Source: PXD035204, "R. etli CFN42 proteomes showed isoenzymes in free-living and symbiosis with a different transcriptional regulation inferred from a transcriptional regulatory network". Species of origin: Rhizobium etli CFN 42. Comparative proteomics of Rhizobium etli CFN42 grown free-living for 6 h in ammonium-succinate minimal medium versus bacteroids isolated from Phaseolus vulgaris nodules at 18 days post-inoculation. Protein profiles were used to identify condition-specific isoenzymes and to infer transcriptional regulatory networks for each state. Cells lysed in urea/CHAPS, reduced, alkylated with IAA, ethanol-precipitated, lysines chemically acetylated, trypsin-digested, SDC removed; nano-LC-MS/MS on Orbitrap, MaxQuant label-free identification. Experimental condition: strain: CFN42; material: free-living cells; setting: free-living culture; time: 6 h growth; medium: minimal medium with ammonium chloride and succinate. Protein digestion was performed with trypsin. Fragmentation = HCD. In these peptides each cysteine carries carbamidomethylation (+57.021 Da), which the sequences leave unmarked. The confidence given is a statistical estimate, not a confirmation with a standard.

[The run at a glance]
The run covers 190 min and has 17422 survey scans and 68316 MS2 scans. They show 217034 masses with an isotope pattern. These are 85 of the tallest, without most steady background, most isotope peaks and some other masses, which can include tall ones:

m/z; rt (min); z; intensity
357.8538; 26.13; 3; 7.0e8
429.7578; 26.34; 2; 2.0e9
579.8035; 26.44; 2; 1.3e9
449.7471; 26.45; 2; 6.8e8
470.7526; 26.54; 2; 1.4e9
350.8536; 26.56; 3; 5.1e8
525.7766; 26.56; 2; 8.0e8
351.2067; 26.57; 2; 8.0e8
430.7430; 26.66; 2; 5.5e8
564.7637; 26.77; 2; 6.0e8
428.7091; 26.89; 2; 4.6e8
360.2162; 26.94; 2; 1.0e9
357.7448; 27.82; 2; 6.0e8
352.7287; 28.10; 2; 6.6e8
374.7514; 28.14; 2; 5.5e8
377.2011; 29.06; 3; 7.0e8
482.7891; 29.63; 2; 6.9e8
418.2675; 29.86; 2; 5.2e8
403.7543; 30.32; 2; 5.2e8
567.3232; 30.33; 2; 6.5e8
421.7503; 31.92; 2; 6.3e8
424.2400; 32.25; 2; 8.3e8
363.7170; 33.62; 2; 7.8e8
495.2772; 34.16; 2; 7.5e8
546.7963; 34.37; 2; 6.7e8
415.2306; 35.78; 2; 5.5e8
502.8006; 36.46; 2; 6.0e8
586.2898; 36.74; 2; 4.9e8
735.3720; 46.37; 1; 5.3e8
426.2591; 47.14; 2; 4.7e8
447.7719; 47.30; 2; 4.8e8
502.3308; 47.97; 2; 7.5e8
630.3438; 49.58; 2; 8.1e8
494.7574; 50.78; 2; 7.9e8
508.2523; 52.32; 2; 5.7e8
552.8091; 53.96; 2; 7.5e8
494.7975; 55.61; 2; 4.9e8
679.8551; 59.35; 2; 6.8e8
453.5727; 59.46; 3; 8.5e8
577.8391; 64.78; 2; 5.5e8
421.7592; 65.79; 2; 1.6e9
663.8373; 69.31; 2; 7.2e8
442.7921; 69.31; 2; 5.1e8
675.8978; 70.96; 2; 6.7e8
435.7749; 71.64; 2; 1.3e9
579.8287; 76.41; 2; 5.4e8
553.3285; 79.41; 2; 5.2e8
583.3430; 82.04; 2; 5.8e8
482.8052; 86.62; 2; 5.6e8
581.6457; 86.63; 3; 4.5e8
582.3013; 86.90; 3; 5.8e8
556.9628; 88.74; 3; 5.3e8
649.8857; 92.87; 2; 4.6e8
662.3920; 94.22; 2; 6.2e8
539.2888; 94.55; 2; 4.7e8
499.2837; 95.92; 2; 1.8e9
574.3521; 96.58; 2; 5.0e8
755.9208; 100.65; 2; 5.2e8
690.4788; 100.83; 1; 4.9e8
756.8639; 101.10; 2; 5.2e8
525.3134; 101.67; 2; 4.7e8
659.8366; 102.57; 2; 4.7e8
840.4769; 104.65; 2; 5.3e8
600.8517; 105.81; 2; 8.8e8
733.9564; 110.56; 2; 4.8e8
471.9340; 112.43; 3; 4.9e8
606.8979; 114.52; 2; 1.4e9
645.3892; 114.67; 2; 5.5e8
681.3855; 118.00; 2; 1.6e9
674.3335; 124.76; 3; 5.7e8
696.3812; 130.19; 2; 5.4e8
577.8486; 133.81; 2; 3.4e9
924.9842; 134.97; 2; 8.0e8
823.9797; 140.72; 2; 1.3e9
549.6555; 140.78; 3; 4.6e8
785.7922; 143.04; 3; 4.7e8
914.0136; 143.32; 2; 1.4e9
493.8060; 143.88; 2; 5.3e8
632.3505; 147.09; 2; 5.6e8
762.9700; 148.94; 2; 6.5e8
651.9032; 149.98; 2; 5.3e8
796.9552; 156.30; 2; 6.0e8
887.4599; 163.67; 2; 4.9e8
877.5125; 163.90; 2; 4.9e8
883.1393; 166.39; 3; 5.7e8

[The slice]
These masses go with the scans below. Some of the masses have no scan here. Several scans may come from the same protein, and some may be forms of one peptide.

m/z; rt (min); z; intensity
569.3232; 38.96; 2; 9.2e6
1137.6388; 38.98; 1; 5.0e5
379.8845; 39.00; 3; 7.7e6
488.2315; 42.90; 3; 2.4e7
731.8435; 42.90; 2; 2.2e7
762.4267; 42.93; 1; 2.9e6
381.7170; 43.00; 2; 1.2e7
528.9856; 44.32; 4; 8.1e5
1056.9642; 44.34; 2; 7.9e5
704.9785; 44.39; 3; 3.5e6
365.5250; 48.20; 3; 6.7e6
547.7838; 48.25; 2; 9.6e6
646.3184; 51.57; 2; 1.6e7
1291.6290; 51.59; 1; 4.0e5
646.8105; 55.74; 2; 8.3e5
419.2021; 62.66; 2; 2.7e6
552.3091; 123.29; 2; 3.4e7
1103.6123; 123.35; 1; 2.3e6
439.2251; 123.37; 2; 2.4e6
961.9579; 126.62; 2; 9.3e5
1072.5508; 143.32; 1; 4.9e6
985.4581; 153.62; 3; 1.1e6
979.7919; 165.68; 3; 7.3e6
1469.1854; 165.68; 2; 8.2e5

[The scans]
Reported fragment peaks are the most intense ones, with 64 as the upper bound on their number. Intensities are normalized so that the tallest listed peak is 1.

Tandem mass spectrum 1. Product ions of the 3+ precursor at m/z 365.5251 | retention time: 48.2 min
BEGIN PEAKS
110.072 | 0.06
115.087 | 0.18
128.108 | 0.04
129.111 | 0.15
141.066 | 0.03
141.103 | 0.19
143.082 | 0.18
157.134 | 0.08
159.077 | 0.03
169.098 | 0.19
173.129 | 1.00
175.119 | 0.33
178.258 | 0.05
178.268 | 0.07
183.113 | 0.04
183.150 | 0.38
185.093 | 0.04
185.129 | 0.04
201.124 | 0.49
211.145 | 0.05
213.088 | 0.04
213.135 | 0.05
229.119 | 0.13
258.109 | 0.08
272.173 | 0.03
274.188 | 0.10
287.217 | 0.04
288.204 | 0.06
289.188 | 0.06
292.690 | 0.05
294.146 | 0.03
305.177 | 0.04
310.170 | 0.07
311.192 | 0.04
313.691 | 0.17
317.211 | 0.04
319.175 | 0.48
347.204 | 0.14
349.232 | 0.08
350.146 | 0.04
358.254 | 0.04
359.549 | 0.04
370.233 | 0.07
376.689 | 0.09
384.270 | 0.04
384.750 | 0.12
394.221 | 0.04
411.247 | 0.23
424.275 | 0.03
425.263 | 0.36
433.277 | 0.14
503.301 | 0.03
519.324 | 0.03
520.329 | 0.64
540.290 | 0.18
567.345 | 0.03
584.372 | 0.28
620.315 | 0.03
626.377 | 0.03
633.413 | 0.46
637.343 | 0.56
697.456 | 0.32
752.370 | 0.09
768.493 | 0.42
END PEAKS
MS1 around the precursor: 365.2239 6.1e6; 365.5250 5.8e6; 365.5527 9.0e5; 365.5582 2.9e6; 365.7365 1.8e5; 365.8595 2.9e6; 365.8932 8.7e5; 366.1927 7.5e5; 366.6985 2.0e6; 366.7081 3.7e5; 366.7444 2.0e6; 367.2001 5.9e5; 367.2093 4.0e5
What it could be:
* SLAADPDHLR - 0.99
Protein: 2-dehydro-3-deoxygluconokinase protein (kdgK, Q2K5L8)
Fragment ions: 110.072: H immonium; 115.087: internal AA-CO; 143.082: internal AA; 157.134: internal LA-CO; 173.129: a2; 175.119: y1; 183.113: b2-H2O; 185.093: internal DP-CO; 185.129: internal LA; 201.124: b2; 213.088: internal DP; 213.135: y3++; 258.109: internal AAD; 288.204: y2; 310.170: y5-H2O++; 319.175: y5++; 350.146: internal PDH; 376.689: y6++; 425.263: y3; 540.290: y4; 620.315: y5-NH3; 637.343: y5; 752.370: y6

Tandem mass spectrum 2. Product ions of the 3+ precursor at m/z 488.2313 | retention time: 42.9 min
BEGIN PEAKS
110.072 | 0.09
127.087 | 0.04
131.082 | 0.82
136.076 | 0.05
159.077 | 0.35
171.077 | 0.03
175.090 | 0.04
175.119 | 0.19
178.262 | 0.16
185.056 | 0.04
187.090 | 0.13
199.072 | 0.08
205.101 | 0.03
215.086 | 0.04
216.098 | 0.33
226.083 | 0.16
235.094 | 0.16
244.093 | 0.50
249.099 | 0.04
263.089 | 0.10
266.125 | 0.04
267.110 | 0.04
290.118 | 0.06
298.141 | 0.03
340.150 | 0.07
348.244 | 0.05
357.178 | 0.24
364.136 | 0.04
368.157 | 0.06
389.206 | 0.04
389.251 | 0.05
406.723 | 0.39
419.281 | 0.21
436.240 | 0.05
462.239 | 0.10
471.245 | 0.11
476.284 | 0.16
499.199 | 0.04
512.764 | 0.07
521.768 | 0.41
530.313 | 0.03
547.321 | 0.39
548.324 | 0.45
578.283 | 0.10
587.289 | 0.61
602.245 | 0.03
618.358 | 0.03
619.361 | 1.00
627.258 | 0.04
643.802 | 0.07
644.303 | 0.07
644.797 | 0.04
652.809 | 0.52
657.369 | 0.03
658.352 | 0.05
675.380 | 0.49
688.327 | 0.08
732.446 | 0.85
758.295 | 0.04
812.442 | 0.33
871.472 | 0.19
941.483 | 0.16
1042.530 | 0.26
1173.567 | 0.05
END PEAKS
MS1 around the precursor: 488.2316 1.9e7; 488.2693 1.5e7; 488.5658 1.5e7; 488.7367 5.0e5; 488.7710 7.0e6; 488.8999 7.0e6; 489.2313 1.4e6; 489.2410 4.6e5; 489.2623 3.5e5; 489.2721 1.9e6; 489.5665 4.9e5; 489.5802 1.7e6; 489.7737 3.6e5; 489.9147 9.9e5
What it could be:
* SAMMTEHQASTIR - 0.99
Protein: Conjugal transfer protein B (trbB, Q2K2R0)
Fragment ions: 110.072: H immonium; 131.082: a2; 159.077: b2; 175.119: y1; 235.094: internal MM-CO; 249.099: internal EH-H2O; 263.089: internal MM; 266.125: internal HQ; 267.110: internal EH; 290.118: b3; 364.136: internal MMT; 368.157: internal TEH; 389.251: y3; 406.723: y7++; 462.239: y8-H2O++; 471.245: y8++; 476.284: y4; 499.199: internal MTEH; 512.764: y9-H2O++; 521.768: y9++; 547.321: y5; 578.283: y10-H2O++; 587.289: y10++; 643.802: y11-H2O++; 644.303: y11-H2O++ 13C; 652.809: y11++; 657.369: y6-H2O; 658.352: y6-NH3; 675.380: y6; 688.327: y12++; 812.442: y7; 941.483: y8; 1042.530: y9; 1173.567: y10

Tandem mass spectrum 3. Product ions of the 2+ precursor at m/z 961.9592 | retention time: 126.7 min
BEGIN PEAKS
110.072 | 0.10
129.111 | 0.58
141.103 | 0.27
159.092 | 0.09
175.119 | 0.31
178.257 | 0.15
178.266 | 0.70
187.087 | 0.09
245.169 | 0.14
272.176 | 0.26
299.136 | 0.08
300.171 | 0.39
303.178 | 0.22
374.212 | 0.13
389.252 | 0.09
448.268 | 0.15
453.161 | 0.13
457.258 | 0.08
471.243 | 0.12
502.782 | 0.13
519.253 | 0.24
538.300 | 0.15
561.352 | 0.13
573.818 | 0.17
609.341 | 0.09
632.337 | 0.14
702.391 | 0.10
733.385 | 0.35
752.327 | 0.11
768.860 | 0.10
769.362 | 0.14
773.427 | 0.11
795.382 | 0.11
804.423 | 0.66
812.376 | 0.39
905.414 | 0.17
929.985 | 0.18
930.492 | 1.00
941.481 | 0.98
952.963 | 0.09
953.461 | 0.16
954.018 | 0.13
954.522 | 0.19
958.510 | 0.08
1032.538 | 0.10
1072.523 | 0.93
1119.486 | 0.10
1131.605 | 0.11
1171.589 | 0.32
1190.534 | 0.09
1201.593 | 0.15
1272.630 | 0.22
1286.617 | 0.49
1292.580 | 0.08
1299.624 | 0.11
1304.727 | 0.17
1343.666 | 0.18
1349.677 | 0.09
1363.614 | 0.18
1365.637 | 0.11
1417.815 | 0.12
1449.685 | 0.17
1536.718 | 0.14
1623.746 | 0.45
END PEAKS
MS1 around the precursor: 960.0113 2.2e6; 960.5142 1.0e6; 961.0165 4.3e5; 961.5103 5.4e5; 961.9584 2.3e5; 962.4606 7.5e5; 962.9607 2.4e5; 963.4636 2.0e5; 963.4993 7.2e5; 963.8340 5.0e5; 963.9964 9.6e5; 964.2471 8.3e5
What it could be:
* LWSSYDVMHATISEGAR - 0.99
Protein: 2-dehydro-3-deoxygluconokinase protein (kdgK, Q2K5L8)
Fragment ions: 110.072: H immonium; 159.092: W immonium; 175.119: y1; 272.176: a2; 300.171: b2; 303.178: y3; 453.161: internal SSYD; 471.243: y9++; 519.253: y5; 632.337: y6; 733.385: y7; 752.327: b6; 768.860: y14++; 769.362: y14++ 13C; 804.423: y8; 812.376: y15++; 905.414: y16++; 941.481: y9; 952.963: precursor-H2O++; 953.461: precursor-H2O++ 13C; 1072.523: y10; 1119.486: b9; 1171.589: y11; 1190.534: b10; 1286.617: y12; 1449.685: y13; 1536.718: y14; 1623.746: y15

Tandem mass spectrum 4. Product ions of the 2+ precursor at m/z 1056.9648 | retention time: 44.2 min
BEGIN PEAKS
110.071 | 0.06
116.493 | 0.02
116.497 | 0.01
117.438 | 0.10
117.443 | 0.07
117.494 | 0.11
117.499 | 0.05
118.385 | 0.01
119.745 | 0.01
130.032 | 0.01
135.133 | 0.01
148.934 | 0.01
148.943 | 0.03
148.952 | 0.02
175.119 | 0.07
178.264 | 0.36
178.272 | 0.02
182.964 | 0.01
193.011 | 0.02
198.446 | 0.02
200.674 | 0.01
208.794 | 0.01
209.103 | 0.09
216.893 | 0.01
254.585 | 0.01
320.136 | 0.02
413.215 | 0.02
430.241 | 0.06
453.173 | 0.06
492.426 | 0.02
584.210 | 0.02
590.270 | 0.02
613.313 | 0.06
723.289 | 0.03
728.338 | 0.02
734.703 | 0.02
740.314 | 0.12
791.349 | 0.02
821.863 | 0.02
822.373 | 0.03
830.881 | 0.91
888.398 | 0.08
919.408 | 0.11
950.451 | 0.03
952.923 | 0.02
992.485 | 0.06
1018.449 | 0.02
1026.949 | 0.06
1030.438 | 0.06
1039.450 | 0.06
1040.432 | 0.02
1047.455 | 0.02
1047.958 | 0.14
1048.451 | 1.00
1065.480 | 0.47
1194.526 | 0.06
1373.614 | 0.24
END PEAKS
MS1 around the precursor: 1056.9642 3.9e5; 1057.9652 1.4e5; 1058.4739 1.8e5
What it could be:
* HAEDMRPLDEQSNCPASR - 0.99
Protein: Queuine tRNA-ribosyltransferase (tgt, Q2K8D5)
Fragment ions: 110.071: H immonium; 175.119: y1; 209.103: b2; 320.136: b3-H2O; 413.215: y4-NH3; 430.241: y4; 453.173: b4; 584.210: b5; 590.270: y5; 723.289: b6-NH3; 740.314: b6; 791.349: y7; 822.373: y14-NH3++; 830.881: y14++; 888.398: y15++; 919.408: y8; 950.451: b8; 952.923: y16++; 1030.438: y9-H2O; 1047.958: precursor-H2O++; 1048.451: y9; 1065.480: b9; 1194.526: b10; 1373.614: y12

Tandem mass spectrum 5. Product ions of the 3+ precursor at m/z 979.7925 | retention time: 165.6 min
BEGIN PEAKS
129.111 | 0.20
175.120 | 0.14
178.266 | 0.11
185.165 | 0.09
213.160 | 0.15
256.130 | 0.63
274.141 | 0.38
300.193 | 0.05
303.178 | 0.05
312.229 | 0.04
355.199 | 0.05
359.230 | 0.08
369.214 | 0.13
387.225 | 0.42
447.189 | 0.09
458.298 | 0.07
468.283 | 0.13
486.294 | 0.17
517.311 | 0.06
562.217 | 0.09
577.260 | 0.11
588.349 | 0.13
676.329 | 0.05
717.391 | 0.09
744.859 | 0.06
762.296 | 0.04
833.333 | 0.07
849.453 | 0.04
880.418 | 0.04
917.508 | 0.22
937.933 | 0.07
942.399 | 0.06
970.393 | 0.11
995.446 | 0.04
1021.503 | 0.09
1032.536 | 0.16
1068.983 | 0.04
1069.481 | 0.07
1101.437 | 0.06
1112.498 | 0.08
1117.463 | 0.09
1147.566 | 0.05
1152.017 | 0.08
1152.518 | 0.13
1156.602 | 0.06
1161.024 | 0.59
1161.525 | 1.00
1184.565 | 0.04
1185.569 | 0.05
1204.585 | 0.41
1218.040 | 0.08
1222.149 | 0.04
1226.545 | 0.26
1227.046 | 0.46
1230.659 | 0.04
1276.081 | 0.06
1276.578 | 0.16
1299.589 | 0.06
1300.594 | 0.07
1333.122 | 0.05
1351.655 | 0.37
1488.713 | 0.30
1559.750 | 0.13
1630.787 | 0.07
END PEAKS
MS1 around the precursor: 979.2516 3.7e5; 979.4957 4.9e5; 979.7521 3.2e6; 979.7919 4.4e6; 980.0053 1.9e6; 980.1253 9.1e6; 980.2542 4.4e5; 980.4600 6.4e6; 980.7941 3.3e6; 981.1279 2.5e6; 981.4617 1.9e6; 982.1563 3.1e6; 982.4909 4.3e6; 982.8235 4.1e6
What it could be:
* SSVLVMPSFDDEAAHFGDDSIEATIQR - 0.99
Protein: 2-dehydro-3-deoxygluconokinase protein (kdgK, Q2K5L8)
Fragment ions: 175.120: y1; 185.165: internal VL-CO; 213.160: internal VL; 256.130: b3-H2O; 274.141: b3; 300.193: internal SVL; 303.178: y2; 312.229: internal VLV; 359.230: a4; 369.214: b4-H2O; 387.225: b4; 447.189: internal PSFD; 458.298: a5; 468.283: b5-H2O; 486.294: b5; 517.311: y4; 562.217: internal PSFDD; 588.349: y5; 676.329: y12++; 717.391: y6; 744.859: y13++; 880.418: y16++; 917.508: y8; 937.933: y17++; 995.446: y18++; 1032.536: y9; 1068.983: y19++; 1069.481: y19++ 13C; 1112.498: y20++; 1147.566: y10; 1152.017: y21-H2O++; 1152.518: y21-NH3++; 1161.024: y21++; 1161.525: y21++ 13C; 1204.585: y11; 1218.040: y22-NH3++; 1226.545: y22++; 1227.046: y22++ 13C; 1276.081: y23++; 1276.578: y23++ 13C; 1351.655: y12; 1488.713: y13; 1559.750: y14; 1630.787: y15

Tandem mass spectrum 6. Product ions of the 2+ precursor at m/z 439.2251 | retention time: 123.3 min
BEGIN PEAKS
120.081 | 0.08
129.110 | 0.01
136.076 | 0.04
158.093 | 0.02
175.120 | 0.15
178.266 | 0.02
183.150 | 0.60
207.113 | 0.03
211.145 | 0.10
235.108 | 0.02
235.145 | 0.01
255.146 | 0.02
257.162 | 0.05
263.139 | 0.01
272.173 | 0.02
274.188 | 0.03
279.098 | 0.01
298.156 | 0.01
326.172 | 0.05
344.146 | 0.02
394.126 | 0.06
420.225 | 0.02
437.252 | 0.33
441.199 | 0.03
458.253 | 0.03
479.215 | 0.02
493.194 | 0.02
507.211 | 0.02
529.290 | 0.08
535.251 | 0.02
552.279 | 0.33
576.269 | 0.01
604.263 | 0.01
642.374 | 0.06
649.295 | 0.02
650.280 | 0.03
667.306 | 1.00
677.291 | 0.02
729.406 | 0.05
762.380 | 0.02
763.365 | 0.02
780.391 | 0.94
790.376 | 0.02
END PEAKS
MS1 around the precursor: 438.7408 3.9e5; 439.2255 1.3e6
What it could be:
* PLDDYVR - 0.99
Protein: Conjugal transfer protein B (trbB, Q2K2R0)
Fragment ions: 136.076: Y immonium; 158.093: y1-NH3; 175.120: y1; 183.150: a2; 211.145: b2; 235.145: internal YV-CO; 257.162: y2-NH3; 263.139: internal YV; 274.188: y2; 279.098: internal DY; 326.172: b3; 344.146: internal LDD; 394.126: internal DDY; 420.225: y3-NH3; 437.252: y3; 441.199: b4; 493.194: internal DDYV; 507.211: internal LDDY; 535.251: y4-NH3; 552.279: y4; 576.269: a5; 604.263: b5; 649.295: y5-H2O; 650.280: y5-NH3; 667.306: y5; 762.380: y6-H2O; 763.365: y6-NH3; 780.391: y6

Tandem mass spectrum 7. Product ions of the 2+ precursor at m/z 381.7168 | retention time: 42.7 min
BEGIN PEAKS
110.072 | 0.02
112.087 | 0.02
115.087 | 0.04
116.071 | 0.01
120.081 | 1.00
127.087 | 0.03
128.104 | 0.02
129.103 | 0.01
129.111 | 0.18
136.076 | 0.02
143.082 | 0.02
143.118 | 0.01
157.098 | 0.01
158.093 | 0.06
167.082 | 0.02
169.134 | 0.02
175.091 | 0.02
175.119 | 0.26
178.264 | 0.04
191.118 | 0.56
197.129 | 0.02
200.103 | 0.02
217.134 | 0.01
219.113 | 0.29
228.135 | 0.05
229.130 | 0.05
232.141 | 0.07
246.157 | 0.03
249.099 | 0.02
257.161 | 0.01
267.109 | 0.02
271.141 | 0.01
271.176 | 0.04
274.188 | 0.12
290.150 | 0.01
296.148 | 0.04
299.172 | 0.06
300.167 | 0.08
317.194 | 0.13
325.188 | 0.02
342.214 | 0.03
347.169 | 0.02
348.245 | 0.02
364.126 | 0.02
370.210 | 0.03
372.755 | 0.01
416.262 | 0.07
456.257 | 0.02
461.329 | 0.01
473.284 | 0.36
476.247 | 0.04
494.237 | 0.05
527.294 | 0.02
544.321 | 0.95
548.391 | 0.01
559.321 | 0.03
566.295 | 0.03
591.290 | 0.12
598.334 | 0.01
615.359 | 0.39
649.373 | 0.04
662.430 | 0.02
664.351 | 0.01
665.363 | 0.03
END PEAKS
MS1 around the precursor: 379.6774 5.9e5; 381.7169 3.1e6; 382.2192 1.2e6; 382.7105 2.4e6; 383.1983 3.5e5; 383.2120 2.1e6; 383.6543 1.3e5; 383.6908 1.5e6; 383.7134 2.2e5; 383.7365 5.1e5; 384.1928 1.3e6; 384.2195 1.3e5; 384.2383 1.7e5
What it could be:
* FAAGVAAR - 0.99
Protein: 2-dehydro-3-deoxygluconokinase protein (kdgK, Q2K5L8)
Fragment ions: 112.087: R-NH3 immonium; 115.087: internal AA-CO; 120.081: F immonium; 129.103: internal GV-CO; 143.082: internal AA; 157.098: internal GV; 158.093: y1-NH3; 175.119: y1; 191.118: a2; 200.103: internal AAG; 219.113: b2; 228.135: internal AGV; 229.130: y2-NH3; 246.157: y2; 290.150: b3; 299.172: internal AAGV; 300.167: y3-NH3; 317.194: y3; 347.169: b4; 416.262: y4; 456.257: y5-NH3; 473.284: y5; 527.294: y6-NH3; 544.321: y6; 598.334: y7-NH3; 615.359: y7

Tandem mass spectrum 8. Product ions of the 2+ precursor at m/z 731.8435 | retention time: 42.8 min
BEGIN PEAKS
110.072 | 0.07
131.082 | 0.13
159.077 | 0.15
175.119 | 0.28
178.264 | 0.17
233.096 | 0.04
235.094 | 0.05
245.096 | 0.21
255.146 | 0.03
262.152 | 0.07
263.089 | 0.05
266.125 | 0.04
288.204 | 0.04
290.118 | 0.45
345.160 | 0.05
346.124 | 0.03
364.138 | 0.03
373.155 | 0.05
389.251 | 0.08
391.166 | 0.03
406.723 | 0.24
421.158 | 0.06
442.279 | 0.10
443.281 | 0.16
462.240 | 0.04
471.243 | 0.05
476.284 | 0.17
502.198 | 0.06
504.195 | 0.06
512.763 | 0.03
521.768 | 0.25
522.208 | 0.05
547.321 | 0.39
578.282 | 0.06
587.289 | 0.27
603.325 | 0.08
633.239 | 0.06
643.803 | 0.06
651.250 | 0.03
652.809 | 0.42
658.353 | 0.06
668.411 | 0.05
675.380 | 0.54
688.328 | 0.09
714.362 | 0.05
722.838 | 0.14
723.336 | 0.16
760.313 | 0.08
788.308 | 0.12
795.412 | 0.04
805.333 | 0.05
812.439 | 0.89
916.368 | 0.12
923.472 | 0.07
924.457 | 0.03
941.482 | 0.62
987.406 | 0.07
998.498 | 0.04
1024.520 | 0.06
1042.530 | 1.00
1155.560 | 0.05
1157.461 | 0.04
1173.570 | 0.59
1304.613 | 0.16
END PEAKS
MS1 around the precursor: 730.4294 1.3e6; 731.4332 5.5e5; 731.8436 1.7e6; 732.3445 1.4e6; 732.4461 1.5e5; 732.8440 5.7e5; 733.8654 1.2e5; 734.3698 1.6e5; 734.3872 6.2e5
The same neutral mass as scan 2, in a different charge state and at about the same time. Recurring here: scan 2's y8, y8++, y9, y9++, y10, y10++, y11++ and y12++.
What it could be:
* SAMMTEHQASTIR - 0.99
Protein: Conjugal transfer protein B (trbB, Q2K2R0)
Fragment ions: 110.072: H immonium; 131.082: a2; 159.077: b2; 175.119: y1; 233.096: internal MT; 235.094: internal MM-CO; 263.089: internal MM; 266.125: internal HQ; 288.204: y2; 290.118: b3; 346.124: internal MMT-H2O; 364.138: internal MMT; 389.251: y3; 406.723: y7++; 421.158: b4; 462.240: y8-H2O++; 471.243: y8++; 476.284: y4; 504.195: b5-H2O; 512.763: y9-H2O++; 521.768: y9++; 522.208: b5; 547.321: y5; 578.282: y10-H2O++; 587.289: y10++; 633.239: b6-H2O; 643.803: y11-H2O++; 651.250: b6; 652.809: y11++; 658.353: y6-NH3; 675.380: y6; 688.328: y12++; 722.838: precursor-H2O++; 723.336: precursor-NH3++; 760.313: a7; 788.308: b7; 795.412: y7-NH3; 812.439: y7; 916.368: b8; 923.472: y8-H2O; 924.457: y8-NH3; 941.482: y8; 987.406: b9; 1024.520: y9-H2O; 1042.530: y9; 1155.560: y10-H2O; 1173.570: y10; 1304.613: y11

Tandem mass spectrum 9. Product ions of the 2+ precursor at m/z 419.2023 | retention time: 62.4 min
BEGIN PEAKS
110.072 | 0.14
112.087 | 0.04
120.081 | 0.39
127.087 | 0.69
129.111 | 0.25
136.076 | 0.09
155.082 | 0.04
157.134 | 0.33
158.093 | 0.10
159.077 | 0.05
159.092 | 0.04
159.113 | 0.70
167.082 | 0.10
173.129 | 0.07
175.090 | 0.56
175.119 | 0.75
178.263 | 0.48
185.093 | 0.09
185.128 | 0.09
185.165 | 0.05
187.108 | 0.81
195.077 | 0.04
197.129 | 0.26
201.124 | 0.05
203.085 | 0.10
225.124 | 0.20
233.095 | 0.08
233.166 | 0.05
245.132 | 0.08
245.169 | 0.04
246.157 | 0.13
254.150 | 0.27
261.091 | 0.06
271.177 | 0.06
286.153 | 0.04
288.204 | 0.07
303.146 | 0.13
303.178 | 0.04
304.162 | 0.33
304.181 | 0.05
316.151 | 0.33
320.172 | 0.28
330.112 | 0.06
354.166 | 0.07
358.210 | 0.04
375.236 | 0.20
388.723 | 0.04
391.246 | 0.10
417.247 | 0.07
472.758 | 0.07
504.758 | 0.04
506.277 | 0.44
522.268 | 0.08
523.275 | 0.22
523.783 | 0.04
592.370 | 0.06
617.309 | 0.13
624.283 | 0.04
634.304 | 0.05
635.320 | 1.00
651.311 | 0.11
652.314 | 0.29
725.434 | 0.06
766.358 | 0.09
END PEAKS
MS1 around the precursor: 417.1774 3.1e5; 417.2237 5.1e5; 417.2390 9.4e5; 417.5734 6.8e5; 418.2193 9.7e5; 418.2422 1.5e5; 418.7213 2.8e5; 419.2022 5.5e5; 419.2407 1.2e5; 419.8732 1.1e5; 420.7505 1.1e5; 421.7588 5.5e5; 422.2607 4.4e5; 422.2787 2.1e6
What it could be:
* AMEMSLR - 0.99
Protein: Queuine tRNA-ribosyltransferase (tgt, Q2K8D5)
Fragment ions: 112.087: R-NH3 immonium; 158.093: y1-NH3; 175.090: a2; 175.119: y1; 203.085: b2; 271.177: y2-NH3; 288.204: y2; 358.210: y3-NH3; 375.236: y3; 506.277: y4; 617.309: y5-H2O; 635.320: y5; 766.358: y6

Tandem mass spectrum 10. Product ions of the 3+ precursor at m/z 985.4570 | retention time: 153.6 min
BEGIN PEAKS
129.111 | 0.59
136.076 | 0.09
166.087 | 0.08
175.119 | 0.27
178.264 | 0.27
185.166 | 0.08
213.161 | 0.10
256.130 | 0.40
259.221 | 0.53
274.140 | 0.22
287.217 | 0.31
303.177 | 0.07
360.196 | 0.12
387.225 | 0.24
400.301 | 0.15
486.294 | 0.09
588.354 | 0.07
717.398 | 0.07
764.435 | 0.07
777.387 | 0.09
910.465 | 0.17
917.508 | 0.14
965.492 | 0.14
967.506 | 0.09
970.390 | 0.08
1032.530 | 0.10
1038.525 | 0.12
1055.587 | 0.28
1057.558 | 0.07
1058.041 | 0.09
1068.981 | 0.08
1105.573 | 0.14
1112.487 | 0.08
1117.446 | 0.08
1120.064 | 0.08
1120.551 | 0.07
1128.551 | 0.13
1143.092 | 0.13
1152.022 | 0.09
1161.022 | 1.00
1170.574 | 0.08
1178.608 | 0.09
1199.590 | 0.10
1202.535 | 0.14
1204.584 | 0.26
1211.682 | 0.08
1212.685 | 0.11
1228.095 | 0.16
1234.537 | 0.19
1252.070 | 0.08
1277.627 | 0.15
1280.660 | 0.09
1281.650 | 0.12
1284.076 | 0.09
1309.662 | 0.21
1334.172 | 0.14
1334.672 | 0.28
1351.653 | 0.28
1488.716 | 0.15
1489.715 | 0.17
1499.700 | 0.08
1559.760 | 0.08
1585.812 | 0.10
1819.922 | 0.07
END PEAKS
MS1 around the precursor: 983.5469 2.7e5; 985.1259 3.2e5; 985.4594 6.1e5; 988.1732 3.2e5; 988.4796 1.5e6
What it could be:
* SSVLVM(+15.99)PSFDDEAAHFGDDSIEATIQR picked at isotope +1 - 0.99
Protein: 2-dehydro-3-deoxygluconokinase protein (kdgK, Q2K5L8)
Fragment ions: 175.119: y1; 256.130: b3-H2O; 274.140: b3; 303.177: y2; 360.196: internal LVM(+15.99); 387.225: b4; 486.294: b5; 588.354: y5; 717.398: y6; 917.508: y8; 1032.530: y9; 1068.981: y19++; 1112.487: y20++; 1152.022: y21-H2O++; 1161.022: y21++; 1202.535: y22-CH4SO++; 1204.584: y11; 1234.537: y22++; 1252.070: y23-CH4SO++; 1284.076: y23++; 1351.653: y12; 1488.716: y13; 1489.715: y13 13C; 1559.760: y14

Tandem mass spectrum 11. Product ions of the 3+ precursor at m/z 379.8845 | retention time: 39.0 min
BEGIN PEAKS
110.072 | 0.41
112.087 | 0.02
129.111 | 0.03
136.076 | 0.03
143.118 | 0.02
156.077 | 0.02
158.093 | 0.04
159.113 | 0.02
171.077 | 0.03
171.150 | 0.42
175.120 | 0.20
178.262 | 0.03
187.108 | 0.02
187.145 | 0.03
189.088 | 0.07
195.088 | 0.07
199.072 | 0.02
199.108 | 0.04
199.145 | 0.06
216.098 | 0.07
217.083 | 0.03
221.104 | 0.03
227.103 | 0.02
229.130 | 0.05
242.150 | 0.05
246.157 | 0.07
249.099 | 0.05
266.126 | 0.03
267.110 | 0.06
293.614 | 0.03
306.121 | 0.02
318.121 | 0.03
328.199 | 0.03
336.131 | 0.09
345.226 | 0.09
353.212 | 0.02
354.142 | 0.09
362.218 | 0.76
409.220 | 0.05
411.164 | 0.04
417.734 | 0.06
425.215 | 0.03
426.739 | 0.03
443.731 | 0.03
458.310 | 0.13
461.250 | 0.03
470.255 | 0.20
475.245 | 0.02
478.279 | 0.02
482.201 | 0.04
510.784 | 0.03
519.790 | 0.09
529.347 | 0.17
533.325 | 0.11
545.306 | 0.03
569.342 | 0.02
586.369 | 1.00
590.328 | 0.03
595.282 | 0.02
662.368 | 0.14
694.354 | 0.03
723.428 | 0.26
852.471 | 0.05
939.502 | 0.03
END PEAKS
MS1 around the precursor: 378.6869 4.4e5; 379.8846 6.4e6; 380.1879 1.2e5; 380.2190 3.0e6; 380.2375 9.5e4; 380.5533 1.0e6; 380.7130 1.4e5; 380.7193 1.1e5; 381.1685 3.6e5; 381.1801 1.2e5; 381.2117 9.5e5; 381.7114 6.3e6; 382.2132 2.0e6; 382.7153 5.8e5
What it could be:
* VVSEHGALVAR - 0.99
Protein: 2-dehydro-3-deoxygluconokinase protein (kdgK, Q2K5L8)
Fragment ions: 110.072: H immonium; 112.087: R-NH3 immonium; 158.093: y1-NH3; 159.113: internal VS-CO; 171.150: a2; 175.120: y1; 187.108: internal VS; 189.088: internal SE-CO; 195.088: internal HG; 199.072: internal SE-H2O; 199.145: b2; 217.083: internal SE; 229.130: y2-NH3; 242.150: internal GAL; 246.157: y2; 249.099: internal EH-H2O; 266.126: internal HGA; 267.110: internal EH; 328.199: y3-NH3; 336.131: internal SEH-H2O; 345.226: y3; 354.142: internal SEH; 362.218: y7++; 411.164: internal SEHG; 417.734: y8-H2O++; 426.739: y8++; 458.310: y4; 461.250: y9-H2O++; 470.255: y9++; 510.784: y10-H2O++; 519.790: y10++; 529.347: y5; 569.342: y6-NH3; 586.369: y6; 723.428: y7; 852.471: y8; 939.502: y9

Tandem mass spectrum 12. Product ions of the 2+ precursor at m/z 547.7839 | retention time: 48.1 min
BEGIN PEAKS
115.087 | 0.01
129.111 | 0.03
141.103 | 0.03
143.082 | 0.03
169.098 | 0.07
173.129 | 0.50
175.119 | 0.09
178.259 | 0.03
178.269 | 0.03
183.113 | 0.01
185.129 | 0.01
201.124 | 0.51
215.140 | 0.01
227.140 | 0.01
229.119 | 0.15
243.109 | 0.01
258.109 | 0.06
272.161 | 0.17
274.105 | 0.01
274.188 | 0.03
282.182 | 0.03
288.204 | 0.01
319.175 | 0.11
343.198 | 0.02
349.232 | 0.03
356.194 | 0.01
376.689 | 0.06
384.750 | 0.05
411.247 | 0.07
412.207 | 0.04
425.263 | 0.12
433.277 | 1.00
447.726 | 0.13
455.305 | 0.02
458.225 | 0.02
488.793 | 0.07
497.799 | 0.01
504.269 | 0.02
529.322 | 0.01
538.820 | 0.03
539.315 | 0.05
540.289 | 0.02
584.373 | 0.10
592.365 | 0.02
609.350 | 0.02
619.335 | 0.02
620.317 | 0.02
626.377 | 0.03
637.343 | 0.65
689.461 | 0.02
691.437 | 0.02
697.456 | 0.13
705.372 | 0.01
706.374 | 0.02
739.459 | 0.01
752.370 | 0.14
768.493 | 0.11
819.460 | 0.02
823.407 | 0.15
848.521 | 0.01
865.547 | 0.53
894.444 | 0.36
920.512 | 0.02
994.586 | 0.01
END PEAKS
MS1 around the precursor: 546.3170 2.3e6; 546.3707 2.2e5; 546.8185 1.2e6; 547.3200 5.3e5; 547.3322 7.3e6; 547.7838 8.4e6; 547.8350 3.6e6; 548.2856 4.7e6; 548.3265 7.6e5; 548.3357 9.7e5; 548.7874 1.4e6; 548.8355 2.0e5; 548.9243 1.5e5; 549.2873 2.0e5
Same neutral mass as scan 1, at another charge and at about the same time. The peaks in common include that scan's y1, y2, y3, y4, y5, y5++, y6 and y6++.
What it could be:
* SLAADPDHLR - 0.99
Protein: 2-dehydro-3-deoxygluconokinase protein (kdgK, Q2K5L8)
Fragment ions: 115.087: internal AA-CO; 143.082: internal AA; 173.129: a2; 175.119: y1; 183.113: b2-H2O; 185.129: internal LA; 201.124: b2; 258.109: internal AAD; 272.161: b3; 288.204: y2; 319.175: y5++; 343.198: b4; 376.689: y6++; 412.207: y7++; 425.263: y3; 447.726: y8++; 458.225: b5; 504.269: y9++; 540.289: y4; 619.335: y5-H2O; 620.317: y5-NH3; 637.343: y5; 752.370: y6; 823.407: y7; 894.444: y8

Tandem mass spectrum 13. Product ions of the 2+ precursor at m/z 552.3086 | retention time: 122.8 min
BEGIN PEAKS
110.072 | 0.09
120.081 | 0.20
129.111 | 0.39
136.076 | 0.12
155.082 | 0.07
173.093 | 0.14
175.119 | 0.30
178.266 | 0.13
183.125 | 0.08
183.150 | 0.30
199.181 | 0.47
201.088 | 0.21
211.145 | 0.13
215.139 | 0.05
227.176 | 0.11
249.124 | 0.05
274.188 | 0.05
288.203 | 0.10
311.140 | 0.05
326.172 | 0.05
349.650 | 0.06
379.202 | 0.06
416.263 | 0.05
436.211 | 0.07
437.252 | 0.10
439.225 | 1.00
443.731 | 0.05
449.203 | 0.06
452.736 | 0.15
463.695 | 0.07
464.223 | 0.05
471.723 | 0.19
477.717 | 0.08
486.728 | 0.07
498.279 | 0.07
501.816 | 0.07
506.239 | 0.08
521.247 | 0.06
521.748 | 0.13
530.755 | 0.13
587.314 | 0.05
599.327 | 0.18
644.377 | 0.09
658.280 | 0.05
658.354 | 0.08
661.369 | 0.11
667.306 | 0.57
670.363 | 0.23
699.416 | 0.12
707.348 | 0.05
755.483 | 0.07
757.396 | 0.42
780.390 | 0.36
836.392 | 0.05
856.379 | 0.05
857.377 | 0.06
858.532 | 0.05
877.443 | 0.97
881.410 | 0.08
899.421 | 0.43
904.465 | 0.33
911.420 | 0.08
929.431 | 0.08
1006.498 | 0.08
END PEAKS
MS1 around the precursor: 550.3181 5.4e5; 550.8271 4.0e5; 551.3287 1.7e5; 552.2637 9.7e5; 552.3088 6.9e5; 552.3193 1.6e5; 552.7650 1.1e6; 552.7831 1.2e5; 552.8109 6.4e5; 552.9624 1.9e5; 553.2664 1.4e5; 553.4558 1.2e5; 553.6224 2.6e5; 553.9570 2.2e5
Relative to scan 6, the neutral mass is about 226.17 Da heavier. Recurring here: scan 6's y1, y2, y3, y5 and y6.
What it could be:
* LIPLDDYVR - 0.85
* something else - 0.15
Protein: Conjugal transfer protein B (trbB, Q2K2R0)
Fragment ions: 136.076: Y immonium; 175.119: y1; 199.181: a2; 227.176: b2; 274.188: y2; 326.172: internal PLD; 437.252: y3; 439.225: y7++; 667.306: y5; 780.390: y6; 877.443: y7

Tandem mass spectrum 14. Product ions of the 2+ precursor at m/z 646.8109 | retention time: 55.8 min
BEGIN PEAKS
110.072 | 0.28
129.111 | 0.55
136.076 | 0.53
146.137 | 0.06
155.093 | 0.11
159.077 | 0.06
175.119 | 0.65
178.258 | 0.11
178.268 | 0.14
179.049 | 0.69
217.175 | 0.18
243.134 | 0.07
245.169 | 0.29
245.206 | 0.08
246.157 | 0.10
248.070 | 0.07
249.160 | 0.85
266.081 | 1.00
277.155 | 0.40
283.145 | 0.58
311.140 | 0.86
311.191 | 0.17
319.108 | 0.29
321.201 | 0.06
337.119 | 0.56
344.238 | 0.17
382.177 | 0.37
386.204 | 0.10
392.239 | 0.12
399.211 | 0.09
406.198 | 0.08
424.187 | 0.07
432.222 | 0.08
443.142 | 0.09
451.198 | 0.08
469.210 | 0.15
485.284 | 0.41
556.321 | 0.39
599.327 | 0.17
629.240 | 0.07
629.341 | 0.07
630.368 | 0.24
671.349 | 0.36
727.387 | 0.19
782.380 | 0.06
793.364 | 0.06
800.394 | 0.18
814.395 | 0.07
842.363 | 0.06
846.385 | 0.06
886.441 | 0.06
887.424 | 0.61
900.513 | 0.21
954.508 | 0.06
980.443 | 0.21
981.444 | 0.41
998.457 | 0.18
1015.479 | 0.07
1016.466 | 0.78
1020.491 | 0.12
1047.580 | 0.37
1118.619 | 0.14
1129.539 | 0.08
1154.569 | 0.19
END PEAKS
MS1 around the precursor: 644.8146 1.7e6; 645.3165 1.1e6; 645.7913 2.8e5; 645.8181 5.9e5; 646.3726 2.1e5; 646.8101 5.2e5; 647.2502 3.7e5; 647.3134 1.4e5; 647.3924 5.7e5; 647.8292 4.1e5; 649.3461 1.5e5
What it could be:
* YLESQ(+0.98)DAPAAAR - 0.99
Protein: 2-dehydro-3-deoxygluconokinase protein (kdgK, Q2K5L8)
Fragment ions: 136.076: Y immonium; 175.119: y1; 246.157: y2; 249.160: a2; 277.155: b2; 406.198: b3; 485.284: y5; 556.321: y6; 671.349: y7; 782.380: y8-H2O; 800.394: y8; 887.424: y9; 998.457: y10-H2O; 1016.466: y10

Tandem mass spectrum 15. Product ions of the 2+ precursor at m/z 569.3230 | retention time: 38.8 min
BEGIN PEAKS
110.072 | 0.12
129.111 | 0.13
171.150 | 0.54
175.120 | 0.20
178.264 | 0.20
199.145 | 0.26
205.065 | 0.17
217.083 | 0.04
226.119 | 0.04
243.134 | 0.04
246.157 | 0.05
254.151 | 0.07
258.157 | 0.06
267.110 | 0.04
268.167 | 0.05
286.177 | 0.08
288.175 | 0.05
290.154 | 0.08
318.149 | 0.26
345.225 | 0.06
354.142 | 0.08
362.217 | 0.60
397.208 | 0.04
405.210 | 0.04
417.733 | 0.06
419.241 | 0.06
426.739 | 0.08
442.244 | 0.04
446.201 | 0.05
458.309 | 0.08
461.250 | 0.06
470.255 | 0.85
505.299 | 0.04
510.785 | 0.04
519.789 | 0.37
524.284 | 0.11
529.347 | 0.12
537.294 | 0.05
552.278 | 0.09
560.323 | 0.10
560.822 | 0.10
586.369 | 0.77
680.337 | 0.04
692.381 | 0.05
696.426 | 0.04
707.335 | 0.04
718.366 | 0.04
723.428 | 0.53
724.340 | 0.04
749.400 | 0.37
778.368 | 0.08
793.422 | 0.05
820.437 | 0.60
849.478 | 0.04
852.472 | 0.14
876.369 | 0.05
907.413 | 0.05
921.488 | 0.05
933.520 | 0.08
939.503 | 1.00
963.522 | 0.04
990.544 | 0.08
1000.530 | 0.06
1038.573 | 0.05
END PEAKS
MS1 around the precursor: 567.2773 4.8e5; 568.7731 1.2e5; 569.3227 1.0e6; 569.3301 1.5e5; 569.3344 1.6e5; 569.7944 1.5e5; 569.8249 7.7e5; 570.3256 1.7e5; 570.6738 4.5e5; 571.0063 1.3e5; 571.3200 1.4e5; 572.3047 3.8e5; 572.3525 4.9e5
The same neutral mass as scan 11, at another charge and at about the same time. The peaks in common include that scan's y6, y7, y7++, y8, y8++, y9, y9++ and y10++.
What it could be:
* VVSEHGALVAR - 0.99
Protein: 2-dehydro-3-deoxygluconokinase protein (kdgK, Q2K5L8)
Fragment ions: 110.072: H immonium; 171.150: a2; 175.120: y1; 199.145: b2; 217.083: internal SE; 246.157: y2; 267.110: internal EH; 268.167: b3-H2O; 286.177: b3; 345.225: y3; 354.142: internal SEH; 362.217: y7++; 417.733: y8-H2O++; 426.739: y8++; 458.309: y4; 461.250: y9-H2O++; 470.255: y9++; 510.785: y10-H2O++; 519.789: y10++; 524.284: a5; 529.347: y5; 552.278: b5; 560.323: precursor-H2O++; 560.822: precursor-H2O++ 13C; 586.369: y6; 680.337: b7; 723.428: y7; 793.422: b8; 852.472: y8; 921.488: y9-H2O; 939.503: y9; 963.522: b10; 1038.573: y10

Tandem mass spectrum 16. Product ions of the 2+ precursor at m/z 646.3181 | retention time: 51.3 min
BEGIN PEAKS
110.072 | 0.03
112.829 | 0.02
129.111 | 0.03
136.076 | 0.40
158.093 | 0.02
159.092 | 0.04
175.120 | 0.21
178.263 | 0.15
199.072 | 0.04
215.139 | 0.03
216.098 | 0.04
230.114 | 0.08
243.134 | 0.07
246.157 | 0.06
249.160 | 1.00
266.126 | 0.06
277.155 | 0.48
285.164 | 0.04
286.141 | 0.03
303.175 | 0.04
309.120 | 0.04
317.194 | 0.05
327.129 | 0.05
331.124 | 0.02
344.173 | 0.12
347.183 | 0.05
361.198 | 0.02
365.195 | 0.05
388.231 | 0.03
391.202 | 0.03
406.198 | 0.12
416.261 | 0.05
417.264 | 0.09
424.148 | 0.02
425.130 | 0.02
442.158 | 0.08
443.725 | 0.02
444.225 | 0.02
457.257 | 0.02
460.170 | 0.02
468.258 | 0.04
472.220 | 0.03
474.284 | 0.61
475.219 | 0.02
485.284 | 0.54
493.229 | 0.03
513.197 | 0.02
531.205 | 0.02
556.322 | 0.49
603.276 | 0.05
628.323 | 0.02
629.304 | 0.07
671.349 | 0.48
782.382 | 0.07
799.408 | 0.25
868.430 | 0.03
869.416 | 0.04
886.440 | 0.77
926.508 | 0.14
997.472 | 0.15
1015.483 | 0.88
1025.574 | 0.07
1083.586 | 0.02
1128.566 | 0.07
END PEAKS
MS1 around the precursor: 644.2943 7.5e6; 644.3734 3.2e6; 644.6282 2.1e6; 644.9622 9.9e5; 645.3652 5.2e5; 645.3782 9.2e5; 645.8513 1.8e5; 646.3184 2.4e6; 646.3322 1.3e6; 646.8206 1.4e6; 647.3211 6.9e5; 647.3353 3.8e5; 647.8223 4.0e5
Compared with scan 14, the neutral mass is about 0.99 Da lighter. Recurring here: scan 14's b2, b3, y1, y2, y5, y6 and y7. Shifted by that mass: scan 14's y8 to 799.408, y9 to 886.440, y10 to 1015.483.
What it could be:
* YLESQDAPAAAR - 0.99
Protein: 2-dehydro-3-deoxygluconokinase protein (kdgK, Q2K5L8)
Fragment ions: 136.076: Y immonium; 158.093: y1-NH3; 175.120: y1; 215.139: internal LE-CO; 216.098: internal SQ; 243.134: internal LE; 246.157: y2; 249.160: a2; 277.155: b2; 317.194: y3; 331.124: internal SQD; 388.231: y4; 391.202: y8-H2O++; 406.198: b3; 443.725: y9++; 444.225: y9++ 13C; 460.170: internal ESQD; 468.258: y5-NH3; 475.219: b4-H2O; 485.284: y5; 493.229: b4; 556.322: y6; 603.276: b5-H2O; 671.349: y7; 782.382: y8-NH3; 799.408: y8; 868.430: y9-H2O; 869.416: y9-NH3; 886.440: y9; 997.472: y10-H2O; 1015.483: y10; 1128.566: y11

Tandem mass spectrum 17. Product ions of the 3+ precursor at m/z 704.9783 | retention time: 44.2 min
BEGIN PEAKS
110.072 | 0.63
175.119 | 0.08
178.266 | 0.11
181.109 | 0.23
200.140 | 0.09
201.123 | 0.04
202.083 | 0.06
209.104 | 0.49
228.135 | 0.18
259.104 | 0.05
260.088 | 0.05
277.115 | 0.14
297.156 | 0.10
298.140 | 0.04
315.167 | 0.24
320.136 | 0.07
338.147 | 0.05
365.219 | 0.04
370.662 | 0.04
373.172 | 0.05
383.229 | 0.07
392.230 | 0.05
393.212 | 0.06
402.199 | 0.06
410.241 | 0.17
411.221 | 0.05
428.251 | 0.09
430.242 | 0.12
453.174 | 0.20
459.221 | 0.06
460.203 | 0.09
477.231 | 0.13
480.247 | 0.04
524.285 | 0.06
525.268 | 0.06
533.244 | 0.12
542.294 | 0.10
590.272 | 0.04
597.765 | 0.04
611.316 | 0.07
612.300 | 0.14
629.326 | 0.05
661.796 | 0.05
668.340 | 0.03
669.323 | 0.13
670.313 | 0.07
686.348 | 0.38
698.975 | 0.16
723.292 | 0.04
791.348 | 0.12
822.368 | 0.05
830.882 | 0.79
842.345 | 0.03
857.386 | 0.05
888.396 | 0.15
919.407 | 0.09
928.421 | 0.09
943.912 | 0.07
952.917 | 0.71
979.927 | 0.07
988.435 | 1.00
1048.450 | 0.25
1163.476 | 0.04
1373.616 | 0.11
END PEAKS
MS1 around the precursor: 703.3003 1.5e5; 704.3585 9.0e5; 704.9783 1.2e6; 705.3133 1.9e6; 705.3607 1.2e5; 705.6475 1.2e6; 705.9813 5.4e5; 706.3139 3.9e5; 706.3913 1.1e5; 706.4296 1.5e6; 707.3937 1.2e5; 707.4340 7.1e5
Same neutral mass as scan 4, in a different charge state and at about the same time. Shared peaks include scan 4's y5, y7, y8, y9, y12, y14++, y15++ and y16++.
What it could be:
* HAEDMRPLDEQSNCPASR - 0.99
Protein: Queuine tRNA-ribosyltransferase (tgt, Q2K8D5)
Fragment ions: 110.072: H immonium; 175.119: y1; 181.109: a2; 202.083: internal SN; 209.104: b2; 320.136: b3-H2O; 338.147: b3; 370.662: b6++; 430.242: y4; 453.174: b4; 460.203: y8++; 533.244: b9++; 590.272: y5; 597.765: b10++; 661.796: b11++; 698.975: precursor-H2O+++; 723.292: b6-NH3; 791.348: y7; 822.368: y14-NH3++; 830.882: y14++; 842.345: b14++; 888.396: y15++; 919.407: y8; 943.912: y16-H2O++; 952.917: y16++; 979.927: y17-NH3++; 988.435: y17++; 1048.450: y9; 1163.476: y10; 1373.616: y12

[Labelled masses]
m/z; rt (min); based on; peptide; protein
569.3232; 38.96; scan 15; VVSEHGALVAR; kdgK
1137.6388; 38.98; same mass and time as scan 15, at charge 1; VVSEHGALVAR; kdgK
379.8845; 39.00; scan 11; VVSEHGALVAR; kdgK
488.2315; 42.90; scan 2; SAMMTEHQASTIR; trbB
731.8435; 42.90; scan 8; SAMMTEHQASTIR; trbB
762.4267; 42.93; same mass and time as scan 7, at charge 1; FAAGVAAR; kdgK
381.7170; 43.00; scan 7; FAAGVAAR; kdgK
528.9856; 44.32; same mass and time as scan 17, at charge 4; HAEDMRPLDEQSNCPASR; tgt
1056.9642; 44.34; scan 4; HAEDMRPLDEQSNCPASR; tgt
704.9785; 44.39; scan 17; HAEDMRPLDEQSNCPASR; tgt
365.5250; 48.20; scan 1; SLAADPDHLR; kdgK
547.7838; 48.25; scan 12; SLAADPDHLR; kdgK
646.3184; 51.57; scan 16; YLESQDAPAAAR; kdgK
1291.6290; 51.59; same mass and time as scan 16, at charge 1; YLESQDAPAAAR; kdgK
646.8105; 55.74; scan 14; YLESQ(+0.98)DAPAAAR; kdgK
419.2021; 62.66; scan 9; AMEMSLR; tgt
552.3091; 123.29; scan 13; LIPLDDYVR; trbB
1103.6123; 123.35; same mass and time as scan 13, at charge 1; LIPLDDYVR; trbB
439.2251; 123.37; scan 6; PLDDYVR; trbB
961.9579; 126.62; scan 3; LWSSYDVMHATISEGAR; kdgK
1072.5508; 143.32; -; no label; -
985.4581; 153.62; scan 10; SSVLVM(+15.99)PSFDDEAAHFGDDSIEATIQR picked at isotope +1; kdgK
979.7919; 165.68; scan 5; SSVLVMPSFDDEAAHFGDDSIEATIQR; kdgK
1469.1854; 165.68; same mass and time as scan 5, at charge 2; SSVLVMPSFDDEAAHFGDDSIEATIQR; kdgK

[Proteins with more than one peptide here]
- Scans 1, 3, 5, 7, 10, 11, 12, 14, 15 and 16: 6 peptides of 2-dehydro-3-deoxygluconokinase protein (kdgK, Q2K5L8). These scans cover residues 99-108, 159-202 and 257-287 of its 295 residues.
- Scans 2, 6, 8 and 13: 3 peptides of Conjugal transfer protein B (trbB, Q2K2R0). These scans cover residues 117-138 of its 325 residues.
- Scans 4, 9 and 17: 2 peptides of Queuine tRNA-ribosyltransferase (tgt, Q2K8D5). These scans cover residues 162-168 and 294-311 of its 376 residues.